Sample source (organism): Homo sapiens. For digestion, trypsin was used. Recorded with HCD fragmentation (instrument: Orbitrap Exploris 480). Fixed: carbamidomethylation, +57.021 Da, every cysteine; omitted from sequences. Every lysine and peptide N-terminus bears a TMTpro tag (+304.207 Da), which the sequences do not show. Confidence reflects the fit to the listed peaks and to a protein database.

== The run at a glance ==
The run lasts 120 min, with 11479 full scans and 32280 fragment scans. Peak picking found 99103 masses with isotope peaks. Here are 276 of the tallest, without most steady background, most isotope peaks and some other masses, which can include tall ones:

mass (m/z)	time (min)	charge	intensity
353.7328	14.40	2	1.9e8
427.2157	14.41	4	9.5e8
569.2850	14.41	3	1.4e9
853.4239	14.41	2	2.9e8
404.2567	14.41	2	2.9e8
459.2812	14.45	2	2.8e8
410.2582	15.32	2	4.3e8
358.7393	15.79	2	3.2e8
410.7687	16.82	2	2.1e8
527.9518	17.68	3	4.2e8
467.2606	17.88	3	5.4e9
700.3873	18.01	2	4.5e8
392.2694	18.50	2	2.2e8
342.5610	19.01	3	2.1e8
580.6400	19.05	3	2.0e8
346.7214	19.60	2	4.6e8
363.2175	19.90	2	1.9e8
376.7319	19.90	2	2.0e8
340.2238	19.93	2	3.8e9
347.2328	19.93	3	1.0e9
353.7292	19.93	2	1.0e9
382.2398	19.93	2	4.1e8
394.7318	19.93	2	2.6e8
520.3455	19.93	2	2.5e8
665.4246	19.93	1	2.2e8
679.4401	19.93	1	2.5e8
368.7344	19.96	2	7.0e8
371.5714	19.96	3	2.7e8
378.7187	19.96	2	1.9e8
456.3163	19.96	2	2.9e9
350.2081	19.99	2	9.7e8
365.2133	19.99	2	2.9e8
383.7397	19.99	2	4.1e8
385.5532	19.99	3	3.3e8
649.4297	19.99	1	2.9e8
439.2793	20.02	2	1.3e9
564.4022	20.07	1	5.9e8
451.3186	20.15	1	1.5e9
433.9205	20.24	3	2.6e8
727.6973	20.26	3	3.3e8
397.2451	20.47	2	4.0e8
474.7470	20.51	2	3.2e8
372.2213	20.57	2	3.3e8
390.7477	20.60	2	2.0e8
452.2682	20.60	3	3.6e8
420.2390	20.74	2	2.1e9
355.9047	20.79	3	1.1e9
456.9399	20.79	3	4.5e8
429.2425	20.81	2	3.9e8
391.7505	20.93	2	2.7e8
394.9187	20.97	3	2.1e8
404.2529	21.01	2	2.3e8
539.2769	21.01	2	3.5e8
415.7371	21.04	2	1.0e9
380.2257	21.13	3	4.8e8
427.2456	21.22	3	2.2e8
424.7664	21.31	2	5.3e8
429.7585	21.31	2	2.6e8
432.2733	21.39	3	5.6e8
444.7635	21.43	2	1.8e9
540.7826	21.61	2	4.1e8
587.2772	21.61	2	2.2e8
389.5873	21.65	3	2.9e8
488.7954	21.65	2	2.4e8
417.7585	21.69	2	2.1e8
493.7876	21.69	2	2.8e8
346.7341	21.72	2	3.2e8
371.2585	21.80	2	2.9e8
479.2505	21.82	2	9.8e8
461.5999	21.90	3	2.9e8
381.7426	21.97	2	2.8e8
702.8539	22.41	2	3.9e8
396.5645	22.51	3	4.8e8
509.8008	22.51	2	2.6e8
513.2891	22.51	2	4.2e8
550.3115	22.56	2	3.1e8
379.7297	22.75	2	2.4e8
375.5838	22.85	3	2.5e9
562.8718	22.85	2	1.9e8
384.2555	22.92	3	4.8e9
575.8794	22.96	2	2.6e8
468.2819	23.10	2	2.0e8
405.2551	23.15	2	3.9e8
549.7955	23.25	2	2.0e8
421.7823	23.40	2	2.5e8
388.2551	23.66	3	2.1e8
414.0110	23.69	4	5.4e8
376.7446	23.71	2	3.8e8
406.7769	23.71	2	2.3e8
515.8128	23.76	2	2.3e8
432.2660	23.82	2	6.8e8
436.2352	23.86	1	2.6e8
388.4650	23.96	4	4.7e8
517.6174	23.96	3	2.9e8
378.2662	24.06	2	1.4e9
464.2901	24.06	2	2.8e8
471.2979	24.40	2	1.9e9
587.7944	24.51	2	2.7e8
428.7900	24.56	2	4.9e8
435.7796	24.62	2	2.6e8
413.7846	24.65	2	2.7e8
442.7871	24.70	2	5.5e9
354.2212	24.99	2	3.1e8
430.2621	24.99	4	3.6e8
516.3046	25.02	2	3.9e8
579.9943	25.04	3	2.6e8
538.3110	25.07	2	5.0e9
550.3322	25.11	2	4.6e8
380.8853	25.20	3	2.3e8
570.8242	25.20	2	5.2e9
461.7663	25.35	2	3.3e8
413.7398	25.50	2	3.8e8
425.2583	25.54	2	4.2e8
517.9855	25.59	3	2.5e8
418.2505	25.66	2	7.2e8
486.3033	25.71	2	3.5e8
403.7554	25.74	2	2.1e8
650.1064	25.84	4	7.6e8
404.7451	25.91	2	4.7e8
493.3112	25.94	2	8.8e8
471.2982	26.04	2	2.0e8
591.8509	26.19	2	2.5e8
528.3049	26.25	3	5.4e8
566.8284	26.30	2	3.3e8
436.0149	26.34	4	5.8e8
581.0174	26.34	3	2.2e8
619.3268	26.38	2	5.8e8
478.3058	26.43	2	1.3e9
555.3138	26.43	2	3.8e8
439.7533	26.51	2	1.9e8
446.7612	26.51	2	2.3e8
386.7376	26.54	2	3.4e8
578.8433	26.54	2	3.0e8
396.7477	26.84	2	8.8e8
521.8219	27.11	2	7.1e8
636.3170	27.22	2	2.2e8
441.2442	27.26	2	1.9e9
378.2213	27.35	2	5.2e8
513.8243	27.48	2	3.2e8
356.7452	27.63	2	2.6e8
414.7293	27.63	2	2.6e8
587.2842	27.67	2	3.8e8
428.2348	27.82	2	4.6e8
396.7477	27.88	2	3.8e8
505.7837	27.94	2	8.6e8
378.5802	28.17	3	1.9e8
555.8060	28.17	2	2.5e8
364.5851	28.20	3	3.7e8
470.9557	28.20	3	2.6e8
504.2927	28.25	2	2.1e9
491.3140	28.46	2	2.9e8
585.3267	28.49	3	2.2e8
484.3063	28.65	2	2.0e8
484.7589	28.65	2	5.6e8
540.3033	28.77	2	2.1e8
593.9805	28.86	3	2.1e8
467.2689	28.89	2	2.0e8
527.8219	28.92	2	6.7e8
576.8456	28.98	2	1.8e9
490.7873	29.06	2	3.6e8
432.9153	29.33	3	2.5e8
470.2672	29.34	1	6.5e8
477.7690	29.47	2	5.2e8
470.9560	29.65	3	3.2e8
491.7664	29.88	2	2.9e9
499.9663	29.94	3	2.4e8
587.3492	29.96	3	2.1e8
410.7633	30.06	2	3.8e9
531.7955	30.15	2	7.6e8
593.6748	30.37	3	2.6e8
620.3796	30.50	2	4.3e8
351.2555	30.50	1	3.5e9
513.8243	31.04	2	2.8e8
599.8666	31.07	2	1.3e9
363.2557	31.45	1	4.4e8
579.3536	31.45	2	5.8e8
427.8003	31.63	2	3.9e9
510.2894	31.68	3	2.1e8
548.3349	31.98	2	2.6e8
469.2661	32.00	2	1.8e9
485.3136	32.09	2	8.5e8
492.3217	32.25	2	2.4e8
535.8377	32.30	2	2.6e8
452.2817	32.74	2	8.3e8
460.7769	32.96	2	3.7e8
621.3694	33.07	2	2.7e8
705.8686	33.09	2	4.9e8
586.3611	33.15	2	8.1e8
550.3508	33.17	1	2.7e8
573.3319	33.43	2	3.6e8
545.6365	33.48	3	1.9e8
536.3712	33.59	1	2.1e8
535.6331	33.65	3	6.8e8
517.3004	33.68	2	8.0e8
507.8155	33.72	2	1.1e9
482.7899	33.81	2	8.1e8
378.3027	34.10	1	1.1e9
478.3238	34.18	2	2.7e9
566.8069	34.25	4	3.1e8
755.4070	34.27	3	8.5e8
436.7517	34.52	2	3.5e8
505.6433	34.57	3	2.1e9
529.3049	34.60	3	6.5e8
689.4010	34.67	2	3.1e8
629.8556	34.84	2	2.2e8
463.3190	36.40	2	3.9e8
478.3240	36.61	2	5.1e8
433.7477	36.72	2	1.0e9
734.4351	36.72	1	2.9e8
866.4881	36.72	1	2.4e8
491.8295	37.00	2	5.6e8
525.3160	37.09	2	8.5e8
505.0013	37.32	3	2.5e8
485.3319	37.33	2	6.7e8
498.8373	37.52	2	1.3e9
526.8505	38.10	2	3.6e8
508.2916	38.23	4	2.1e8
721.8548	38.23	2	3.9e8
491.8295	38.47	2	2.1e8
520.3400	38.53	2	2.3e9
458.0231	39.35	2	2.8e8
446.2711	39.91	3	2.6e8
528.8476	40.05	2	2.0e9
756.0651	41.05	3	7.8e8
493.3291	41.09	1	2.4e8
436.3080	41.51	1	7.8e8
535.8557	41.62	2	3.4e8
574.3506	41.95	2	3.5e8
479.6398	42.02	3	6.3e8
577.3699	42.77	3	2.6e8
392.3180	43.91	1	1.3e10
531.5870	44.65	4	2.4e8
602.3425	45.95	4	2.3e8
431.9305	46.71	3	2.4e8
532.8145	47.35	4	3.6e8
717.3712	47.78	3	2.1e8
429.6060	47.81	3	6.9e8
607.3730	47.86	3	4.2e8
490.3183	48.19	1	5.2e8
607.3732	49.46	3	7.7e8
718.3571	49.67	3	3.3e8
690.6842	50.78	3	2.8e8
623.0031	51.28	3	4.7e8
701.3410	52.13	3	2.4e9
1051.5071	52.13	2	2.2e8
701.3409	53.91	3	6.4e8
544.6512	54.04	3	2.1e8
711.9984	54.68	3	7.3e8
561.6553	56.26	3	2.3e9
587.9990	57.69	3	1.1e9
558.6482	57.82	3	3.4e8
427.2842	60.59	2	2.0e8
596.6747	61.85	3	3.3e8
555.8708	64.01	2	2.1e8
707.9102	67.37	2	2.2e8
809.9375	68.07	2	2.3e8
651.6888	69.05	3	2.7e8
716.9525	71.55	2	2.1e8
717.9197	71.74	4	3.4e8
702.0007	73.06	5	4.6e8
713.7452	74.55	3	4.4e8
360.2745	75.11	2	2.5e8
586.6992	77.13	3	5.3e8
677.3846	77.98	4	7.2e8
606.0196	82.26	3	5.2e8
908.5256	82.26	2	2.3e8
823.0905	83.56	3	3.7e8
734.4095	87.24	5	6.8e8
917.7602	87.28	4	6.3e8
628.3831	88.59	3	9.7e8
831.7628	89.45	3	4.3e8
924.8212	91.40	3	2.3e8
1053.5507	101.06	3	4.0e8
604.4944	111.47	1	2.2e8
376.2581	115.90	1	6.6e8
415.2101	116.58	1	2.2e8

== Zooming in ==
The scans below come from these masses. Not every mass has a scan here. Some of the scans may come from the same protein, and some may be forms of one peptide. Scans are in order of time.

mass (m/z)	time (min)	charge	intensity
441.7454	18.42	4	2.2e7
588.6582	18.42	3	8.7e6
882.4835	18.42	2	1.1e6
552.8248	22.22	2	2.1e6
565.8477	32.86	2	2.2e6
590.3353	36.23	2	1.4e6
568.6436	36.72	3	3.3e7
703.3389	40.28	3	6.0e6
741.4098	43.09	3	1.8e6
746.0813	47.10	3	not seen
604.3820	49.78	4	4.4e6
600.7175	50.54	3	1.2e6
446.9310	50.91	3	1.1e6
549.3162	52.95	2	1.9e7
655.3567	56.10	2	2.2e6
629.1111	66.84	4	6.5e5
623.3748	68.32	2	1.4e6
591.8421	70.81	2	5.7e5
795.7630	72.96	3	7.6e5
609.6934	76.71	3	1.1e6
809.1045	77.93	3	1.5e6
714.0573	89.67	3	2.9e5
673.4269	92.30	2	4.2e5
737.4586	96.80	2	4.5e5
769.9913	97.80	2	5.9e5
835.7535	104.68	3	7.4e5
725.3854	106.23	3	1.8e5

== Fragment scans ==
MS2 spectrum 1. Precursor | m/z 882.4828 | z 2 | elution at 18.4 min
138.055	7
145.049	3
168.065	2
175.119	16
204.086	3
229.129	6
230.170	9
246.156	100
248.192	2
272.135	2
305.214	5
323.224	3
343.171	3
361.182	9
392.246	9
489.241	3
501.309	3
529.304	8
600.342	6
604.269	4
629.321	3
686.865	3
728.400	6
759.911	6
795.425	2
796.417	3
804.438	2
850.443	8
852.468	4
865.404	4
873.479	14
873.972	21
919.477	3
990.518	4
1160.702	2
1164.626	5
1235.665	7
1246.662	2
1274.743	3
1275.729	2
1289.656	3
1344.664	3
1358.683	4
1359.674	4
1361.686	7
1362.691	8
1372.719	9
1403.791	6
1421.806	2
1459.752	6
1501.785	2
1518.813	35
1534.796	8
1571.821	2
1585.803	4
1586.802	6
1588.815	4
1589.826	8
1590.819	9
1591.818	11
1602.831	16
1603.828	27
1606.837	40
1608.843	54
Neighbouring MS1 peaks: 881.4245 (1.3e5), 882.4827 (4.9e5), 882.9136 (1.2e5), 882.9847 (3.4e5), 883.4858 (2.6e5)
Proposed peptide: SHAQKNEN[Deamidated]AR
How sure: 0.99
Competing matches: n/a
Matched peaks:
175.12 → y1
246.16 → y2
361.18 → y3
604.27 → y5
1164.63 → y7
1235.67 → y8
1372.72 → y9
686.87 → y9 2+
392.25 → b1
529.30 → b2
600.34 → b3
728.40 → b4
1160.70 → b5
1274.74 → b6
1403.79 → b7
1518.81 → b8
759.91 → b8 2+
795.43 → b9 2+
229.13 → y2-NH3
343.17 → y3-H2O
1501.79 → b8-NH3
501.31 → a2
873.48 → p-H2O 2+
873.97 → p-NH3 2+
305.21 → tag ion

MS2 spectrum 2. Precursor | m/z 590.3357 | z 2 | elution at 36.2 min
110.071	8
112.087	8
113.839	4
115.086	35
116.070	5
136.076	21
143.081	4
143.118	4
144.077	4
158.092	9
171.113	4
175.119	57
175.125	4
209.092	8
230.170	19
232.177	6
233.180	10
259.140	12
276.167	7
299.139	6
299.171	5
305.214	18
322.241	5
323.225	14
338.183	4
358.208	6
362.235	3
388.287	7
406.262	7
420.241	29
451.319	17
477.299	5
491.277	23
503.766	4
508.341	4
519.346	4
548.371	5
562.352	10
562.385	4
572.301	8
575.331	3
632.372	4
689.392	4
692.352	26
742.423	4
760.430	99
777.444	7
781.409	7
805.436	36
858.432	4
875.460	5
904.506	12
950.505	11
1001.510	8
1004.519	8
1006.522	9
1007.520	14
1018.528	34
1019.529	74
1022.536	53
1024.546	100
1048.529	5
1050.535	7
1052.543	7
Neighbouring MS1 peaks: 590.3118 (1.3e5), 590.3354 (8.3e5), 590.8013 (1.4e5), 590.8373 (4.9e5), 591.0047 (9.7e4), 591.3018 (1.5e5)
Proposed peptide: DAGSGLVTR
How sure: 0.99
Competing matches: n/a
Matched peaks:
175.12 → y1
276.17 → y2
632.37 → y6
689.39 → y7
760.43 → y8
420.24 → b1
491.28 → b2
692.35 → b5
805.44 → b6
904.51 → b7
158.09 → y1-NH3
259.14 → y2-NH3
358.21 → y3-NH3
742.42 → y8-H2O
777.44 → a6
112.09 → imm(R-NH3)
305.21 → tag ion

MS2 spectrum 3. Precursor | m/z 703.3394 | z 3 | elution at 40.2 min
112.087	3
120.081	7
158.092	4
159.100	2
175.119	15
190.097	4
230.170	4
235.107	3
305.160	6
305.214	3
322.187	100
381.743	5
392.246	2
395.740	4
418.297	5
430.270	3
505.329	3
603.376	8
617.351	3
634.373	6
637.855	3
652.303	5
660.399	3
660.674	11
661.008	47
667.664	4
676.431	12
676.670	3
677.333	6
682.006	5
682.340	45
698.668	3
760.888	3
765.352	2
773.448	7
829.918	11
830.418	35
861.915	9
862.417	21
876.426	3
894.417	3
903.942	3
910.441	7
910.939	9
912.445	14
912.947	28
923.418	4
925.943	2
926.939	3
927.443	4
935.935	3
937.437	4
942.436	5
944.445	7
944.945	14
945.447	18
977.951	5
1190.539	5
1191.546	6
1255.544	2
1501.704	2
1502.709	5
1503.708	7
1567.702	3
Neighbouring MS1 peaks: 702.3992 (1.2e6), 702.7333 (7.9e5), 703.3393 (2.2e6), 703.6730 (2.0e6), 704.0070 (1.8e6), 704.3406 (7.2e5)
Proposed peptide: SLERPM[Oxidation]SSASM[Oxidation]ASDFR
How sure: 0.90
Competing matches: n/a
Matched peaks:
175.12 → y1
322.19 → y2
392.25 → b1
505.33 → b2
634.37 → b3
395.74 → b4 2+
158.09 → y1-NH3
305.16 → y2-NH3
765.35 → y7-CH4SO
923.42 → y9-CH4SO
773.45 → b4-NH3
682.01 → p-CH4SO 3+
112.09 → imm(R-NH3)
120.08 → imm(F)
305.21 → tag ion

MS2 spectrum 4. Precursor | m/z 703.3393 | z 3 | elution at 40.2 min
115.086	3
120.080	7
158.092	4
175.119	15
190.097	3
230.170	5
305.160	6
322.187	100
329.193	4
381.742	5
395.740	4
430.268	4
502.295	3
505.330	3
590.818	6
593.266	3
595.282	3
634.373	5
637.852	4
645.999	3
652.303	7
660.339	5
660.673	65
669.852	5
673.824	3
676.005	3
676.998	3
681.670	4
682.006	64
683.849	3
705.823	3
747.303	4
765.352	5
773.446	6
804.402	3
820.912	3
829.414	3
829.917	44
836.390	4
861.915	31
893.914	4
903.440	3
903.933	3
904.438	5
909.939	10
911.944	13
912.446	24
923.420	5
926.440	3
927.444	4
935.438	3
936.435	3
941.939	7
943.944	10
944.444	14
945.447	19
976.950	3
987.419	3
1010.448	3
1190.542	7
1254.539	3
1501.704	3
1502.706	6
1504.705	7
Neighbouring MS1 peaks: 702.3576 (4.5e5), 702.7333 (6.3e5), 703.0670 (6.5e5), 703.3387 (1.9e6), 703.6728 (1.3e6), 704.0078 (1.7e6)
The same precursor as scan 3 and at about the same time. The peaks in common include scan 3's b2, b3, b4 2+, y1 and y2.
Proposed peptide: SLERPM[Oxidation]SSASM[Oxidation]ASDFR
How sure: 0.99
Competing matches: n/a
Matched peaks:
175.12 → y1
322.19 → y2
595.28 → y5
987.42 → y9
505.33 → b2
634.37 → b3
395.74 → b4 2+
683.85 → b10 2+
893.91 → b14 2+
158.09 → y1-NH3
305.16 → y2-NH3
765.35 → y7-CH4SO
836.39 → y8-CH4SO
923.42 → y9-CH4SO
1010.45 → y10-CH4SO
1254.54 → y12-CH4SO
773.45 → b4-NH3
682.01 → p-CH4SO 3+
120.08 → imm(F)

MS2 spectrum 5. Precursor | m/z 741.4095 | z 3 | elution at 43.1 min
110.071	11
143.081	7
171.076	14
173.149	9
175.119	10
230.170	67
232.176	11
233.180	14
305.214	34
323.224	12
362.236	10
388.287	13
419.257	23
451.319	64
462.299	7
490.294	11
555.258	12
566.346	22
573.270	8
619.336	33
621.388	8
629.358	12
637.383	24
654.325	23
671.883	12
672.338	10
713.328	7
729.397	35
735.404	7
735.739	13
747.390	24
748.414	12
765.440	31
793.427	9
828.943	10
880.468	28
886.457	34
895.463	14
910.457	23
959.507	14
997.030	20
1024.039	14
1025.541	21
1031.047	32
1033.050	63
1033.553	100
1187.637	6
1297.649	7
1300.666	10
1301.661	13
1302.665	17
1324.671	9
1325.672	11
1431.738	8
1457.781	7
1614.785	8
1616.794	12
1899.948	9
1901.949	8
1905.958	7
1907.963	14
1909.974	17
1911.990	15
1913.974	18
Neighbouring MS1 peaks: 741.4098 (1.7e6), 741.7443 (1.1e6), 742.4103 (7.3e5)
Proposed peptide: NAEQYKDQADK
How sure: 0.99
Competing matches: n/a
Matched peaks:
451.32 → y1
566.35 → y2
637.38 → y3
765.44 → y4
880.47 → y5
419.26 → b1
490.29 → b2
619.34 → b3
747.39 → b4
910.46 → b5
671.88 → b6 2+
1457.78 → b7
729.40 → b7 2+
793.43 → b8 2+
828.94 → b9 2+
886.46 → b10 2+
748.41 → y4-NH3
462.30 → a2
735.40 → p-H2O 3+
735.74 → p-NH3 3+
305.21 → tag ion

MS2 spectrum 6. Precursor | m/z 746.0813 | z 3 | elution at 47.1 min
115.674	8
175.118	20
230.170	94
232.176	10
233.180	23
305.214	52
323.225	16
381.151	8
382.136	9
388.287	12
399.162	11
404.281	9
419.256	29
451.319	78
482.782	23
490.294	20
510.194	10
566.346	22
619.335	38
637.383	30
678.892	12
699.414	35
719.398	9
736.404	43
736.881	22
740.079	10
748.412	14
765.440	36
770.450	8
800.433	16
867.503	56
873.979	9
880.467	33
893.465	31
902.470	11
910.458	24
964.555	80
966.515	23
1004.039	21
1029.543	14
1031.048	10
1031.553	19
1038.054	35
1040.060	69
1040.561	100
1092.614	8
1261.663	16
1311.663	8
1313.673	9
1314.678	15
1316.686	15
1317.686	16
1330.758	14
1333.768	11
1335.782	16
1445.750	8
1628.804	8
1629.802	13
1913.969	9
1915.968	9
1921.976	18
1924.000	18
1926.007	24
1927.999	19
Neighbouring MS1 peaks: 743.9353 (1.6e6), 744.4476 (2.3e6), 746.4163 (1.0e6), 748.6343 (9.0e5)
Proposed peptide: unassigned

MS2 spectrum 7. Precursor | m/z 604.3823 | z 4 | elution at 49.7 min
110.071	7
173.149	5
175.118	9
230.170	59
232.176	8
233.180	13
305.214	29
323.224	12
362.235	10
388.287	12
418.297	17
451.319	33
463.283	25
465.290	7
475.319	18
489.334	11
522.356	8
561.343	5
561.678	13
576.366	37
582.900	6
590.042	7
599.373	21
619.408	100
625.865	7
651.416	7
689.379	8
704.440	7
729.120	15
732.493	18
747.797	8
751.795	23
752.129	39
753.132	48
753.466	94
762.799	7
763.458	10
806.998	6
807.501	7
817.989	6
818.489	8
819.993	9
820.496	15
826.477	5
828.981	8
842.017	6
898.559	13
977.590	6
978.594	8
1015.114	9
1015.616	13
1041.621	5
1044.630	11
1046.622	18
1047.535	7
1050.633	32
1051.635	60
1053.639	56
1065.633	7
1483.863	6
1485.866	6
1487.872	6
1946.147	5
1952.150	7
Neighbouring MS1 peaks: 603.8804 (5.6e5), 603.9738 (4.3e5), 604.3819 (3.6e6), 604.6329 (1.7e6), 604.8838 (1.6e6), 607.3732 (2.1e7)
Proposed peptide: GTPEKEKLPAK
How sure: 0.99
Competing matches: n/a
Matched peaks:
451.32 → y1
522.36 → y2
619.41 → y3
732.49 → y4
582.90 → y5 2+
651.42 → y9 3+
362.24 → b1
463.28 → b2
689.38 → b4
561.34 → b5 2+
625.87 → b6 2+
842.02 → b7 2+
561.68 → b7 3+
898.56 → b8 2+
599.37 → b8 3+
305.21 → tag ion

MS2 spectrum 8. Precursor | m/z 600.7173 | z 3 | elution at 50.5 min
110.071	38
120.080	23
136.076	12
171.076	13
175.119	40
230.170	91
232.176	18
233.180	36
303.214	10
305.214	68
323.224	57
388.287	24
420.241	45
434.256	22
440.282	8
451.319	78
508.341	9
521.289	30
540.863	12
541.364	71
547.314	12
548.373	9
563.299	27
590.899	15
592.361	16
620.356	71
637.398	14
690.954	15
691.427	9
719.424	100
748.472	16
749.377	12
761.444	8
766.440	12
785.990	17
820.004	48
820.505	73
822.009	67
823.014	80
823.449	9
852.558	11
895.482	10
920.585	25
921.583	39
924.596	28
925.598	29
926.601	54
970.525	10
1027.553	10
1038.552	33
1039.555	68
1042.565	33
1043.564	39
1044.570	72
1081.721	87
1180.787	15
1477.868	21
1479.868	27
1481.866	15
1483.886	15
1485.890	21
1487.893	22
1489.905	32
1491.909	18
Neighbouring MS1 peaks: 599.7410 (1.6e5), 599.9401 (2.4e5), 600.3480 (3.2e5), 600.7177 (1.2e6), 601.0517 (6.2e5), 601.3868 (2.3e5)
Proposed peptide: N[Deamidated]TVVPTKK
How sure: 0.98
Competing matches: n/a
Matched peaks:
451.32 → y1
1081.72 → y4
541.36 → y4 2+
1180.79 → y5
590.90 → y5 2+
690.95 → y7 2+
420.24 → b1
521.29 → b2
620.36 → b3
719.42 → b4
592.36 → a3
691.43 → a4
305.21 → tag ion

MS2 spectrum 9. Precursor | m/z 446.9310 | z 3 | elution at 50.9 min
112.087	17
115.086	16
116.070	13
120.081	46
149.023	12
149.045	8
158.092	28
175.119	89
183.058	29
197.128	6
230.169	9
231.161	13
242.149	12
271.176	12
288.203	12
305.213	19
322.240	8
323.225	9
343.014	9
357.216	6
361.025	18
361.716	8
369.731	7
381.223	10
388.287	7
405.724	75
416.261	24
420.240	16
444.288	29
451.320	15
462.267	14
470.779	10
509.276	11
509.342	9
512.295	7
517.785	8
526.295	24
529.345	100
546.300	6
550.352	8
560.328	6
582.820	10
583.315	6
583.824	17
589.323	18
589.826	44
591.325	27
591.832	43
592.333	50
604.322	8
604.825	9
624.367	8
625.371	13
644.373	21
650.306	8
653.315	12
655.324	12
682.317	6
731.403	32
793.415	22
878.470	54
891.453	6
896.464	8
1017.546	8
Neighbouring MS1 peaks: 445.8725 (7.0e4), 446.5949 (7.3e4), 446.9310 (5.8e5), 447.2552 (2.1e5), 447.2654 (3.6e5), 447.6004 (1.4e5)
Proposed peptide: RFSDIQIR
How sure: 0.99
Competing matches: n/a
Matched peaks:
175.12 → y1
288.20 → y2
416.26 → y3
529.35 → y4
644.37 → y5
731.40 → y6
878.47 → y7
231.16 → b1 2+
405.72 → b4 2+
462.27 → b5 2+
526.30 → b6 2+
158.09 → y1-NH3
271.18 → y2-NH3
793.42 → b4-NH3
517.79 → b6-NH3 2+
242.15 → int(IQ)
112.09 → imm(R-NH3)
120.08 → imm(F)
305.21 → tag ion

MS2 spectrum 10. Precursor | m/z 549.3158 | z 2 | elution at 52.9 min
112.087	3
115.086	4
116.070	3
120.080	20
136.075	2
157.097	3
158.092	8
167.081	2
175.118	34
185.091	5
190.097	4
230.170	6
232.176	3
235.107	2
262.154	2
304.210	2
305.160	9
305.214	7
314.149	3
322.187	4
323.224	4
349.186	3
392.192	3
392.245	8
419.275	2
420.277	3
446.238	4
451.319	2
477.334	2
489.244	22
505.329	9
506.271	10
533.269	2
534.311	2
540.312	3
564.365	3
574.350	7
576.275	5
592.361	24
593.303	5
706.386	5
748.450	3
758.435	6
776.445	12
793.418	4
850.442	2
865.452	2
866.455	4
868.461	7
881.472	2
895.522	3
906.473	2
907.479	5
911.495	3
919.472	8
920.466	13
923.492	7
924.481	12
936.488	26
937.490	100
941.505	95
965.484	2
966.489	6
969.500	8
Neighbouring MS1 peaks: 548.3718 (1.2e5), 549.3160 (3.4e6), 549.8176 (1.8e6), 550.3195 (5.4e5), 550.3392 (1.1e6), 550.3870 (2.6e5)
Proposed peptide: SLSPSFR
How sure: 0.95
Competing matches: n/a
Matched peaks:
175.12 → y1
322.19 → y2
506.27 → y4
593.30 → y5
706.39 → y6
392.25 → b1
505.33 → b2
592.36 → b3
776.45 → b5
158.09 → y1-NH3
305.16 → y2-NH3
392.19 → y3-NH3
489.24 → y4-NH3
576.28 → y5-NH3
574.35 → b3-H2O
758.44 → b5-H2O
477.33 → a2
564.37 → a3
748.45 → a5
540.31 → p-H2O 2+
112.09 → imm(R-NH3)
120.08 → imm(F)
305.21 → tag ion

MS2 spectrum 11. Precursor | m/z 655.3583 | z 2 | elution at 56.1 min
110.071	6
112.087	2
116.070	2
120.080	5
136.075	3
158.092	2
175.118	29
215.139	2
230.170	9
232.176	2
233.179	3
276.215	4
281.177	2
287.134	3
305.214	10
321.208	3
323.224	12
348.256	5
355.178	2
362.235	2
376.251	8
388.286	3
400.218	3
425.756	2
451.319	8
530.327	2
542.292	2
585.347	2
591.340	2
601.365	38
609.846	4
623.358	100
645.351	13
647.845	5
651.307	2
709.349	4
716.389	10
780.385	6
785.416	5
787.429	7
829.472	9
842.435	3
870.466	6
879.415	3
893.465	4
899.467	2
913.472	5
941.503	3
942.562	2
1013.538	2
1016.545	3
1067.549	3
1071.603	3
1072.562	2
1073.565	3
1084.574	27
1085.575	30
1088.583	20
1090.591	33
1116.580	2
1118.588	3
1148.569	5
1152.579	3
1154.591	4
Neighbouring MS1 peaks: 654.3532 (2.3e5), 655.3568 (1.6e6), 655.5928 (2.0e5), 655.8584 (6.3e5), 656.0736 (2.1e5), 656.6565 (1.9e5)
Proposed peptide: AM[Oxidation]ADALLER
How sure: 0.99
Competing matches: n/a
Matched peaks:
175.12 → y1
530.33 → y4
601.37 → y5
716.39 → y6
787.43 → y7
376.25 → b1
709.35 → b4
780.39 → b5
893.47 → b6
158.09 → y1-NH3
287.13 → y2-NH3
400.22 → y3-NH3
870.47 → y8-CH4SO
645.35 → b4-CH4SO
829.47 → b6-CH4SO
1071.60 → b8-CH4SO
348.26 → a1
623.36 → p-CH4SO 2+
112.09 → imm(R-NH3)
305.21 → tag ion

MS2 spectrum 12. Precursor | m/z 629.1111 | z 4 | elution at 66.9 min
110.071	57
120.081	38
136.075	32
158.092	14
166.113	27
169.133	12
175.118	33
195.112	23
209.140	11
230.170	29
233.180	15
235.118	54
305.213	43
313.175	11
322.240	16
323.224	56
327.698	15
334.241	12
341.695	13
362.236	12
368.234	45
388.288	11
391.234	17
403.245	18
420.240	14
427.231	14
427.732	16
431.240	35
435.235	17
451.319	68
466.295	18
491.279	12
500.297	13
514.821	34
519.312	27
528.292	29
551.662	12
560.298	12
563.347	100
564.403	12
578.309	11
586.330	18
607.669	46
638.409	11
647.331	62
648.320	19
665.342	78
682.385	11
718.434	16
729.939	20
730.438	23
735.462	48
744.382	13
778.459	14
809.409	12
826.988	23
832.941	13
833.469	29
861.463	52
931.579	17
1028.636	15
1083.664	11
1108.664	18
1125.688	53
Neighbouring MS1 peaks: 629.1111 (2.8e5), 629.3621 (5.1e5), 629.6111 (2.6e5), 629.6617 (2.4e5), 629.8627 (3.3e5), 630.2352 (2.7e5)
Proposed peptide: DASSPVPPPHVPPPVPPLRPR
How sure: 0.99
Competing matches: n/a
Matched peaks:
175.12 → y1
638.41 → y5
735.46 → y6
368.23 → y6 2+
931.58 → y8
466.30 → y8 2+
1028.64 → y9
514.82 → y9 2+
1125.69 → y10
563.35 → y10 2+
729.94 → y13 2+
778.46 → y14 2+
519.31 → y14 3+
826.99 → y15 2+
551.66 → y15 3+
420.24 → b1
491.28 → b2
578.31 → b3
665.34 → b4
861.46 → b6
158.09 → y1-NH3
718.43 → y6-NH3
1108.66 → y10-NH3
560.30 → b3-H2O
647.33 → b4-H2O
744.38 → b5-H2O
833.47 → a6
195.11 → int(PP)
235.12 → int(PH)
391.23 → int(PVPP)
431.24 → int(PPHV)
528.29 → int(PPPHV)
110.07 → imm(H)
305.21 → tag ion
730.44 → y13 2+ 13C

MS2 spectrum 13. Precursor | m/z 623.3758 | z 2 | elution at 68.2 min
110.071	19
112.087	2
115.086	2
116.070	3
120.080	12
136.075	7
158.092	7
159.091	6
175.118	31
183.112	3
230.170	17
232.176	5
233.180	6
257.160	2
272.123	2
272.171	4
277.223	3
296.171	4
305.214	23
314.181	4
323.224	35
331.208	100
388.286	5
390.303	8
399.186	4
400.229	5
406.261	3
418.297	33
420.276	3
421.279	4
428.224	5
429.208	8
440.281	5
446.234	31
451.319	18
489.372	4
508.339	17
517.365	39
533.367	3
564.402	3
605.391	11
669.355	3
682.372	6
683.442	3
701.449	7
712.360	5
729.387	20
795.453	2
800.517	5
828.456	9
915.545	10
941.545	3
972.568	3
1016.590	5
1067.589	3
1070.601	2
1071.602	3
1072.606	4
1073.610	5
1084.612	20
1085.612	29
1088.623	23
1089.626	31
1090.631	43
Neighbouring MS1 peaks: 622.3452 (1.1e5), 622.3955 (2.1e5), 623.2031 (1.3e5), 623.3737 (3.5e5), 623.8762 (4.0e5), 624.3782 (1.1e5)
Proposed peptide: LVPSVN[Deamidated]GVR
How sure: 0.99
Competing matches: n/a
Matched peaks:
175.12 → y1
331.21 → y3
446.23 → y4
729.39 → y7
828.46 → y8
418.30 → b1
517.37 → b2
701.45 → b4
800.52 → b5
915.55 → b6
972.57 → b7
158.09 → y1-NH3
257.16 → y2-NH3
314.18 → y3-NH3
428.22 → y4-H2O
429.21 → y4-NH3
712.36 → y7-NH3
683.44 → b4-H2O
390.30 → a1
489.37 → a2
272.12 → int(VN[Deamidated]G)
399.19 → int(PSVN[Deamidated])
112.09 → imm(R-NH3)
305.21 → tag ion

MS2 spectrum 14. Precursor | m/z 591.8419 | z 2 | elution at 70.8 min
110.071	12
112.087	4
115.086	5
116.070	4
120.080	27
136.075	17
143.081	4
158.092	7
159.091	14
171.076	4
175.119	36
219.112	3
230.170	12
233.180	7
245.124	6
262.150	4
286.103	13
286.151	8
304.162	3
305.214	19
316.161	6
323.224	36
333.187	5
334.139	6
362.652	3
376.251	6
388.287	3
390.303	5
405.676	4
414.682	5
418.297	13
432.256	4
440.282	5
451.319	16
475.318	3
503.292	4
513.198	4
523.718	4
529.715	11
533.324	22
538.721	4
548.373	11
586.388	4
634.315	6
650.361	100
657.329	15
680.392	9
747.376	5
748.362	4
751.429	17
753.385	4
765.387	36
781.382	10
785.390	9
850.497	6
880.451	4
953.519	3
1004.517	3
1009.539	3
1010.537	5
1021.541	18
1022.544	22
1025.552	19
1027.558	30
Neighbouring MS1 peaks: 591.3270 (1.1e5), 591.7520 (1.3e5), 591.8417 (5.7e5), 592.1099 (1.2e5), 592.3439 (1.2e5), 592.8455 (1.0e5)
Proposed peptide: LN[Deamidated]FAVASR
How sure: 0.99
Competing matches: n/a
Matched peaks:
175.12 → y1
262.15 → y2
333.19 → y3
432.26 → y4
503.29 → y5
650.36 → y6
765.39 → y7
418.30 → b1
533.32 → b2
680.39 → b3
751.43 → b4
850.50 → b5
158.09 → y1-NH3
245.12 → y2-NH3
316.16 → y3-NH3
747.38 → y7-H2O
748.36 → y7-NH3
390.30 → a1
219.11 → int(FA)
334.14 → int(N[Deamidated]FA)
112.09 → imm(R-NH3)
120.08 → imm(F)
305.21 → tag ion

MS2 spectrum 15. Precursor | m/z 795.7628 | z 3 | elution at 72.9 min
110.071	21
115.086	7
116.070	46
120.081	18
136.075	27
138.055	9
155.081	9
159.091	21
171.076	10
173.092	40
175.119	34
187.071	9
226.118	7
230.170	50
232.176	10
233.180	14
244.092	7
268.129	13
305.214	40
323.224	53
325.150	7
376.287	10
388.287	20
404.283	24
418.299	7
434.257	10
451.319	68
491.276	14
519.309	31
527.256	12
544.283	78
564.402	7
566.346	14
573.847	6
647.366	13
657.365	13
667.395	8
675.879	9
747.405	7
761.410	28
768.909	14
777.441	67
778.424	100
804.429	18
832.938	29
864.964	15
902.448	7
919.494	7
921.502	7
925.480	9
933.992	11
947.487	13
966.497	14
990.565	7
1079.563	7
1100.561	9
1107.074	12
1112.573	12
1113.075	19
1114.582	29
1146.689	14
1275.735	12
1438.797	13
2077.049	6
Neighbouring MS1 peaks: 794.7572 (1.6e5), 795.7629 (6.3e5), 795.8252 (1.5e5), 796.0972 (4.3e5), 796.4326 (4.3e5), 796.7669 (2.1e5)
Proposed peptide: VDQNWYEGKIPGTNR
How sure: 0.99
Competing matches: n/a
Matched peaks:
175.12 → y1
544.28 → y5
657.37 → y6
1146.69 → y8
573.85 → y8 2+
1275.74 → y9
1438.80 → y10
933.99 → y13 2+
404.28 → b1
519.31 → b2
647.37 → b3
761.41 → b4
947.49 → b5
864.96 → b9 2+
921.50 → b10 2+
527.26 → y5-NH3
804.43 → y11-NH3 2+
925.48 → y13-NH3 2+
376.29 → a1
919.49 → a5
136.08 → imm(Y)
159.09 → imm(W)
305.21 → tag ion

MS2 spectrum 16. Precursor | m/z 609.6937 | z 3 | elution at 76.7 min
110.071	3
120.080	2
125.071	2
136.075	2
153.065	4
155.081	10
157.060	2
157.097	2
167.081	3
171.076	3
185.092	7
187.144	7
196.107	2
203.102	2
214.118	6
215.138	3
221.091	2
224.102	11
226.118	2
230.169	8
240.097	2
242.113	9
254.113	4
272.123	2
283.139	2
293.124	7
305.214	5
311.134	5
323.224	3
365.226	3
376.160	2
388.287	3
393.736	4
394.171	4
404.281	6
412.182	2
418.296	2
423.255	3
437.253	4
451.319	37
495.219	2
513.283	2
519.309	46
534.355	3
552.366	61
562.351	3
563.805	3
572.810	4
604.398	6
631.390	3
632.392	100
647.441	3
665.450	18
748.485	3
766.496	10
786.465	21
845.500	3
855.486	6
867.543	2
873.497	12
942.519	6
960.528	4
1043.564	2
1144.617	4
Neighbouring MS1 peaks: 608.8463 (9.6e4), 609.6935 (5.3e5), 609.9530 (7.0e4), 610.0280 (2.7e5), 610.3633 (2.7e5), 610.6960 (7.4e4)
Proposed peptide: VDLPGSSTTLTK
How sure: 0.99
Competing matches: n/a
Matched peaks:
451.32 → y1
552.37 → y2
665.45 → y3
766.50 → y4
867.54 → y5
404.28 → b1
519.31 → b2
632.39 → b3
786.47 → b5
873.50 → b6
960.53 → b7
534.36 → y2-H2O
647.44 → y3-H2O
748.49 → y4-H2O
855.49 → b6-H2O
942.52 → b7-H2O
1043.56 → b8-H2O
1144.62 → b9-H2O
604.40 → a3
845.50 → a6
155.08 → int(PG)
185.09 → int(TT-H2O)
187.14 → int(TL-CO)
203.10 → int(TT)
215.14 → int(TL)
224.10 → int(PGS-H2O)
242.11 → int(PGS)
305.21 → tag ion

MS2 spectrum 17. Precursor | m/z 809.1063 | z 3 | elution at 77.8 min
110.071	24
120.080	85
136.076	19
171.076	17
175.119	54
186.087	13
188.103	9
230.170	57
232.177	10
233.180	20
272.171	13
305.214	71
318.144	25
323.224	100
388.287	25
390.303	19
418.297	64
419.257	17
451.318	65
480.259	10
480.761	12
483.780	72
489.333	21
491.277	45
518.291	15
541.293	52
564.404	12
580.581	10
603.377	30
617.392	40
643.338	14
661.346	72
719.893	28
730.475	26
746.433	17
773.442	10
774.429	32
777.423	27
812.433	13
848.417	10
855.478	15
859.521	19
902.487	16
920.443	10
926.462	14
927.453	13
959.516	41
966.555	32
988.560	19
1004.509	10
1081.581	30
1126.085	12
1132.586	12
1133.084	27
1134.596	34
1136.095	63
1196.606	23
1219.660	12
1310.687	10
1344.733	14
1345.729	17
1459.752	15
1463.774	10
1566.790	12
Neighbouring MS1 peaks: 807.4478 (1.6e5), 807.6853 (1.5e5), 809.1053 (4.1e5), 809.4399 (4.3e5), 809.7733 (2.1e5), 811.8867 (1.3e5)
Proposed peptide: IAQLEEQLDN[Deamidated]ETKER
How sure: 0.99
Competing matches: n/a
Matched peaks:
175.12 → y1
419.26 → y4 2+
966.56 → y5
483.78 → y5 2+
1081.58 → y6
541.29 → y6 2+
1196.61 → y7
1566.79 → y10
848.42 → y11 2+
1004.51 → y14 2+
418.30 → b1
489.33 → b2
617.39 → b3
730.48 → b4
859.52 → b5
988.56 → b6
1344.73 → b9
1459.75 → b10
1126.09 → b14 2+
390.30 → a1
305.21 → tag ion
1345.73 → b9 13C

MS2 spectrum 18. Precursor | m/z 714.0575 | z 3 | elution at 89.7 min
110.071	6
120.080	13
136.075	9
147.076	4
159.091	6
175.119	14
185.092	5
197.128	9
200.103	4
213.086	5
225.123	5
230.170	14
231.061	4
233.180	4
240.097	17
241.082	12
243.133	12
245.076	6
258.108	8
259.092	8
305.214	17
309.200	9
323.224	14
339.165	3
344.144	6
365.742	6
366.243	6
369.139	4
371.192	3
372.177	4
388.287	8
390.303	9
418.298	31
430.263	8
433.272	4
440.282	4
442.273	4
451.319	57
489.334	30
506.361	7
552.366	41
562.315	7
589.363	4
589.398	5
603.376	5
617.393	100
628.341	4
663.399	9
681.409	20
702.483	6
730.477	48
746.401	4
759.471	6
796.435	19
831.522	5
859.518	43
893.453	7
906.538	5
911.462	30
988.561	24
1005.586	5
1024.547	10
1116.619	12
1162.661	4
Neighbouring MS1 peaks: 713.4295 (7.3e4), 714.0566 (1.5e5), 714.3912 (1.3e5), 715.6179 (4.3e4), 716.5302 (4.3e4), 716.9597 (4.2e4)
Compared with scan 17, the neutral mass is about 285.15 Da lighter. Shared peaks include that scan's b1, b2, b3, b4, b5 and b6. Moved by the same mass: scan 17's y5 to 681.41 (y3 here), y6 to 796.44 (y4 here), y7 to 911.46 (y5 here).
Proposed peptide: IAQLEEQLDN[Deamidated]ETK
How sure: 0.99
Competing matches: n/a
Matched peaks:
451.32 → y1
552.37 → y2
681.41 → y3
796.44 → y4
911.46 → y5
1024.55 → y6
418.30 → b1
489.33 → b2
617.39 → b3
730.48 → b4
859.52 → b5
988.56 → b6
1116.62 → b7
663.40 → y3-H2O
893.45 → y5-H2O
390.30 → a1
589.40 → a3
702.48 → a4
831.52 → a5
200.10 → int(AQ)
225.12 → int(LE-H2O)
231.06 → int(DN[Deamidated])
240.10 → int(EQ-H2O)
241.08 → int(EE-H2O)
243.13 → int(LE)
245.08 → int(N[Deamidated]E)
258.11 → int(EQ)
259.09 → int(EE)
344.14 → int(LDN[Deamidated])
371.19 → int(QLE)
372.18 → int(LEE)
305.21 → tag ion

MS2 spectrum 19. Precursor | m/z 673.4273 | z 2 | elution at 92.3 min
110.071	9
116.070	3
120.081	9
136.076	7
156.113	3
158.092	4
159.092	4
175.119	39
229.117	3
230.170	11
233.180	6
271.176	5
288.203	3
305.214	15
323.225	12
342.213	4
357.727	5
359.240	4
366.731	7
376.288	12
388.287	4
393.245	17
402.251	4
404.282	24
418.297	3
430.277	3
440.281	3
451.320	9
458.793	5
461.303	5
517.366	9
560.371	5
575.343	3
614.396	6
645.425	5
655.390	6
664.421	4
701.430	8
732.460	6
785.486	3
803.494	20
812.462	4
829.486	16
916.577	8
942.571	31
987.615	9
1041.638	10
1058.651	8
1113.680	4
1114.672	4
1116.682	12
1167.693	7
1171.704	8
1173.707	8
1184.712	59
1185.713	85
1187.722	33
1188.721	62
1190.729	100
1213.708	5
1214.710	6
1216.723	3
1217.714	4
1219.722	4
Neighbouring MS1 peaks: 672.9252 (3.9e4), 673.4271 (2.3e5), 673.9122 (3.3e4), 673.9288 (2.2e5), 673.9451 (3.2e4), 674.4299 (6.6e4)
Proposed peptide: VLQSALAAIR
How sure: 0.99
Competing matches: n/a
Matched peaks:
175.12 → y1
288.20 → y2
359.24 → y3
430.28 → y4
614.40 → y6
701.43 → y7
829.49 → y8
942.57 → y9
404.28 → b1
517.37 → b2
645.43 → b3
732.46 → b4
803.49 → b5
916.58 → b6
987.62 → b7
1058.65 → b8
158.09 → y1-NH3
271.18 → y2-NH3
342.21 → y3-NH3
812.46 → y8-NH3
785.49 → b5-H2O
376.29 → a1
664.42 → p-H2O 2+
305.21 → tag ion

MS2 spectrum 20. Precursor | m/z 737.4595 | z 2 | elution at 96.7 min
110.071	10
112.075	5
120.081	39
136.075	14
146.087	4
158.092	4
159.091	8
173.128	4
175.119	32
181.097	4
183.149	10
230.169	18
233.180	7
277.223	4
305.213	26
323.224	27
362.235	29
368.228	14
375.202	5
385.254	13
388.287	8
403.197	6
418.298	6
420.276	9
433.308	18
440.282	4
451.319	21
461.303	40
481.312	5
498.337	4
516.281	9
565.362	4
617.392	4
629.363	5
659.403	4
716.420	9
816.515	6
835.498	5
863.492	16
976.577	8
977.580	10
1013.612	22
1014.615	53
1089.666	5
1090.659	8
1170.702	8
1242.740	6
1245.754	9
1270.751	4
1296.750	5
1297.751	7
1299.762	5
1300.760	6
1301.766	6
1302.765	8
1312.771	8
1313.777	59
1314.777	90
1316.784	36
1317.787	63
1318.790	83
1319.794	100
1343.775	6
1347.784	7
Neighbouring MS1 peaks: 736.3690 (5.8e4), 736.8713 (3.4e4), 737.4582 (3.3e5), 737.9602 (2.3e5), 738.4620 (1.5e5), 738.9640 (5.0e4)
Proposed peptide: GVPTGFILPIR
How sure: 0.99
Competing matches: n/a
Matched peaks:
175.12 → y1
385.25 → y3
498.34 → y4
1013.61 → y9
362.24 → b1
461.30 → b2
659.40 → b4
716.42 → b5
863.49 → b6
976.58 → b7
1089.67 → b8
158.09 → y1-NH3
368.23 → y3-NH3
481.31 → y4-NH3
433.31 → a2
835.50 → a6
403.20 → int(PTGF)
516.28 → int(PTGFI)
629.36 → int(PTGFIL)
120.08 → imm(F)
305.21 → tag ion
977.58 → b7 13C

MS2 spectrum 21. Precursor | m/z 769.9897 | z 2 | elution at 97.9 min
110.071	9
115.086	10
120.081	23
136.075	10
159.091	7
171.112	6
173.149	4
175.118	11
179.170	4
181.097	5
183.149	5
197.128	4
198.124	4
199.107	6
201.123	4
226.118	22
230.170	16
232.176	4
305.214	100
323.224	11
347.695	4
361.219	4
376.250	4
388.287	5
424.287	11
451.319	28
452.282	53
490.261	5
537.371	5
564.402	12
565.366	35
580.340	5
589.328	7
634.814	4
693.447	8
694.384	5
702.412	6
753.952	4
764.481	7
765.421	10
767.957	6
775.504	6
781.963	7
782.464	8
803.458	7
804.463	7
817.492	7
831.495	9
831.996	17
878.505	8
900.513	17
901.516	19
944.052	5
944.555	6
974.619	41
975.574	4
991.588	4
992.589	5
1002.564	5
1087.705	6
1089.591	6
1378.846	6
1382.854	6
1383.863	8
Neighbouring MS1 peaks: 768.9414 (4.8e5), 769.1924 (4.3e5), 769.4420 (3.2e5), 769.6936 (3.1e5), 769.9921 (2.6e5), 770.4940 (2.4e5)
Proposed peptide: FIPLAELK
How sure: 0.99
Competing matches: n/a
Matched peaks:
451.32 → y1
564.40 → y2
693.45 → y3
764.48 → y4
974.62 → y6
1087.71 → y7
452.28 → b1
565.37 → b2
775.50 → b4
975.57 → b6
424.29 → a1
537.37 → a2
120.08 → imm(F)
305.21 → tag ion

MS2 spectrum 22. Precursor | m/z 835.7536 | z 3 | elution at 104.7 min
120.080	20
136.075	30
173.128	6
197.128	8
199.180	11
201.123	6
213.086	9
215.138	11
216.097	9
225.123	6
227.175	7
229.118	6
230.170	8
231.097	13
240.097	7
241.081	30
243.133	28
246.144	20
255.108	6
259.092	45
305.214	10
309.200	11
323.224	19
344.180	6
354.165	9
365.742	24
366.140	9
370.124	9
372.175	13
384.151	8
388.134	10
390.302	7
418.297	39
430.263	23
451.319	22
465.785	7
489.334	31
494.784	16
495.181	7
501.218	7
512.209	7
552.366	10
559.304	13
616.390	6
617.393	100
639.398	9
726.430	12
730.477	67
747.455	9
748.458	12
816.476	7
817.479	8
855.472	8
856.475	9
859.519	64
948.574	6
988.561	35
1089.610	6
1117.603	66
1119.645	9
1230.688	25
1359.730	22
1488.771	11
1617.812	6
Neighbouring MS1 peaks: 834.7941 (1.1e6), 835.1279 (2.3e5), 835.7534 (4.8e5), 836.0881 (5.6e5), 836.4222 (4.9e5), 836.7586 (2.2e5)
Proposed peptide: IAQLEEELEEEQGNTELIN
How sure: 0.99
Competing matches: n/a
Matched peaks:
246.14 → y2
418.30 → b1
489.33 → b2
617.39 → b3
730.48 → b4
859.52 → b5
988.56 → b6
1117.60 → b7
1230.69 → b8
1359.73 → b9
1488.77 → b10
1617.81 → b11
229.12 → y2-NH3
390.30 → a1
1089.61 → a7
199.18 → int(LI-CO)
213.09 → int(TE-H2O)
215.14 → int(LE-CO)
216.10 → int(NT)
225.12 → int(LE-H2O)
227.18 → int(LI)
231.10 → int(TE)
241.08 → int(EE-H2O)
243.13 → int(LE)
259.09 → int(EE)
344.18 → int(TEL)
354.17 → int(LEE-H2O)
370.12 → int(EEE-H2O)
372.18 → int(LEE)
388.13 → int(EEE)
501.22 → int(LEEE)
305.21 → tag ion

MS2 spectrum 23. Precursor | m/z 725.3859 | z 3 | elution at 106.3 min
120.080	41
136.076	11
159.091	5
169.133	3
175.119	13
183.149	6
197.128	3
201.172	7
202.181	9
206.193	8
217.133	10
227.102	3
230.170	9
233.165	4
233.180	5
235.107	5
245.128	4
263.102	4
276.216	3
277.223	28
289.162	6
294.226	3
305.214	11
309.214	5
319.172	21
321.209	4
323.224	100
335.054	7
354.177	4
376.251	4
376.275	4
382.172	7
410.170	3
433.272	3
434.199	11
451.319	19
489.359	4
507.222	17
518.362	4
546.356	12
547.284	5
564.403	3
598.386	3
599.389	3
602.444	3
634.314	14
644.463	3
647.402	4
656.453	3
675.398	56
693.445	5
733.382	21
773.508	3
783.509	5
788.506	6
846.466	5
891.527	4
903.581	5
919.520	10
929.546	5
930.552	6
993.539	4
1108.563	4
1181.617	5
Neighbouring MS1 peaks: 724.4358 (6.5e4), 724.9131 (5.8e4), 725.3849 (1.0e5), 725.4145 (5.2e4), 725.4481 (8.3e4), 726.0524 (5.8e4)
Proposed peptide: AGLEPFFDFIVSIN[Deamidated]GSR
How sure: 0.99
Competing matches: n/a
Matched peaks:
175.12 → y1
319.17 → y3
434.20 → y4
547.28 → y5
634.31 → y6
733.38 → y7
846.47 → y8
993.54 → y9
1108.56 → y10
376.25 → b1
433.27 → b2
546.36 → b3
675.40 → b4
919.52 → b6
1181.62 → b8
518.36 → a3
647.40 → a4
891.53 → a6
410.17 → int(FFD)
507.22 → int(PFFD)
120.08 → imm(F)
305.21 → tag ion

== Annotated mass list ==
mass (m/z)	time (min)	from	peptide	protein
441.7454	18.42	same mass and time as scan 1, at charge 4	SHAQKNEN[Deamidated]AR	MYH9
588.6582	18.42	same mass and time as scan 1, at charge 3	SHAQKNEN[Deamidated]AR	MYH9
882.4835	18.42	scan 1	SHAQKNEN[Deamidated]AR	MYH9
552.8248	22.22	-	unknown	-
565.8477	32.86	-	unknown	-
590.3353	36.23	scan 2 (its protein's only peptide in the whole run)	DAGSGLVTR	ALG1 (rests on one peptide)
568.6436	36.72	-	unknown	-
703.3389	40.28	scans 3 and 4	SLERPM[Oxidation]SSASM[Oxidation]ASDFR	SORBS2
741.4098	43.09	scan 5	NAEQYKDQADK	MYH9
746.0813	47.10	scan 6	unknown	-
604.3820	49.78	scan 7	GTPEKEKLPAK	SORBS2
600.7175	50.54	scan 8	N[Deamidated]TVVPTKK	HSPA5
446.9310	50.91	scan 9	RFSDIQIR	MTHFD1
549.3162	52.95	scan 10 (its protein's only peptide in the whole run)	SLSPSFR	CD5L (or a close relative) (rests on one peptide)
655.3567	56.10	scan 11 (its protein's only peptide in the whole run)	AM[Oxidation]ADALLER	SHMT2 (rests on one peptide)
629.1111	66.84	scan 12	DASSPVPPPHVPPPVPPLRPR	SORBS2
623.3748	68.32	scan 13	LVPSVN[Deamidated]GVR	MTHFD1
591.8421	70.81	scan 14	LN[Deamidated]FAVASR	PDIA3
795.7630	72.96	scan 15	VDQNWYEGKIPGTNR	SORBS2
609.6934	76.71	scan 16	VDLPGSSTTLTK	SORBS2
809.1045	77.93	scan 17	IAQLEEQLDN[Deamidated]ETKER	MYH9
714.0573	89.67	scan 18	IAQLEEQLDN[Deamidated]ETK	MYH9
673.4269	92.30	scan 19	VLQSALAAIR	ILF2
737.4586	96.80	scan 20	GVPTGFILPIR	MTHFD1
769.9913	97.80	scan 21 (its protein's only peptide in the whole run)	FIPLAELK	THYN1 (rests on one peptide)
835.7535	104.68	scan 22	IAQLEEELEEEQGNTELIN	MYH9
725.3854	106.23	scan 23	AGLEPFFDFIVSIN[Deamidated]GSR	GORASP2

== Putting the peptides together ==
- Scans 1, 5, 17, 18 and 22: 5 peptides of Myosin-9 (MYH9, P35579). These scans cover residues 1731-1749, 1771-1780, 1816-1830 and 1857-1867 of its 1960 residues.
- Scans 3, 4, 7, 12, 15 and 16: 5 peptides of Sorbin and SH3 domain-containing protein 2 (SORBS2, O94875). These scans cover residues 163-183, 239-254, 282-293, 859-869 and 971-985 of its 1100 residues.
- Scans 9, 13 and 20: 3 peptides of C-1-tetrahydrofolate synthase, cytoplasmic (MTHFD1, P11586). These scans cover residues 479-495 and 879-889 of its 935 residues.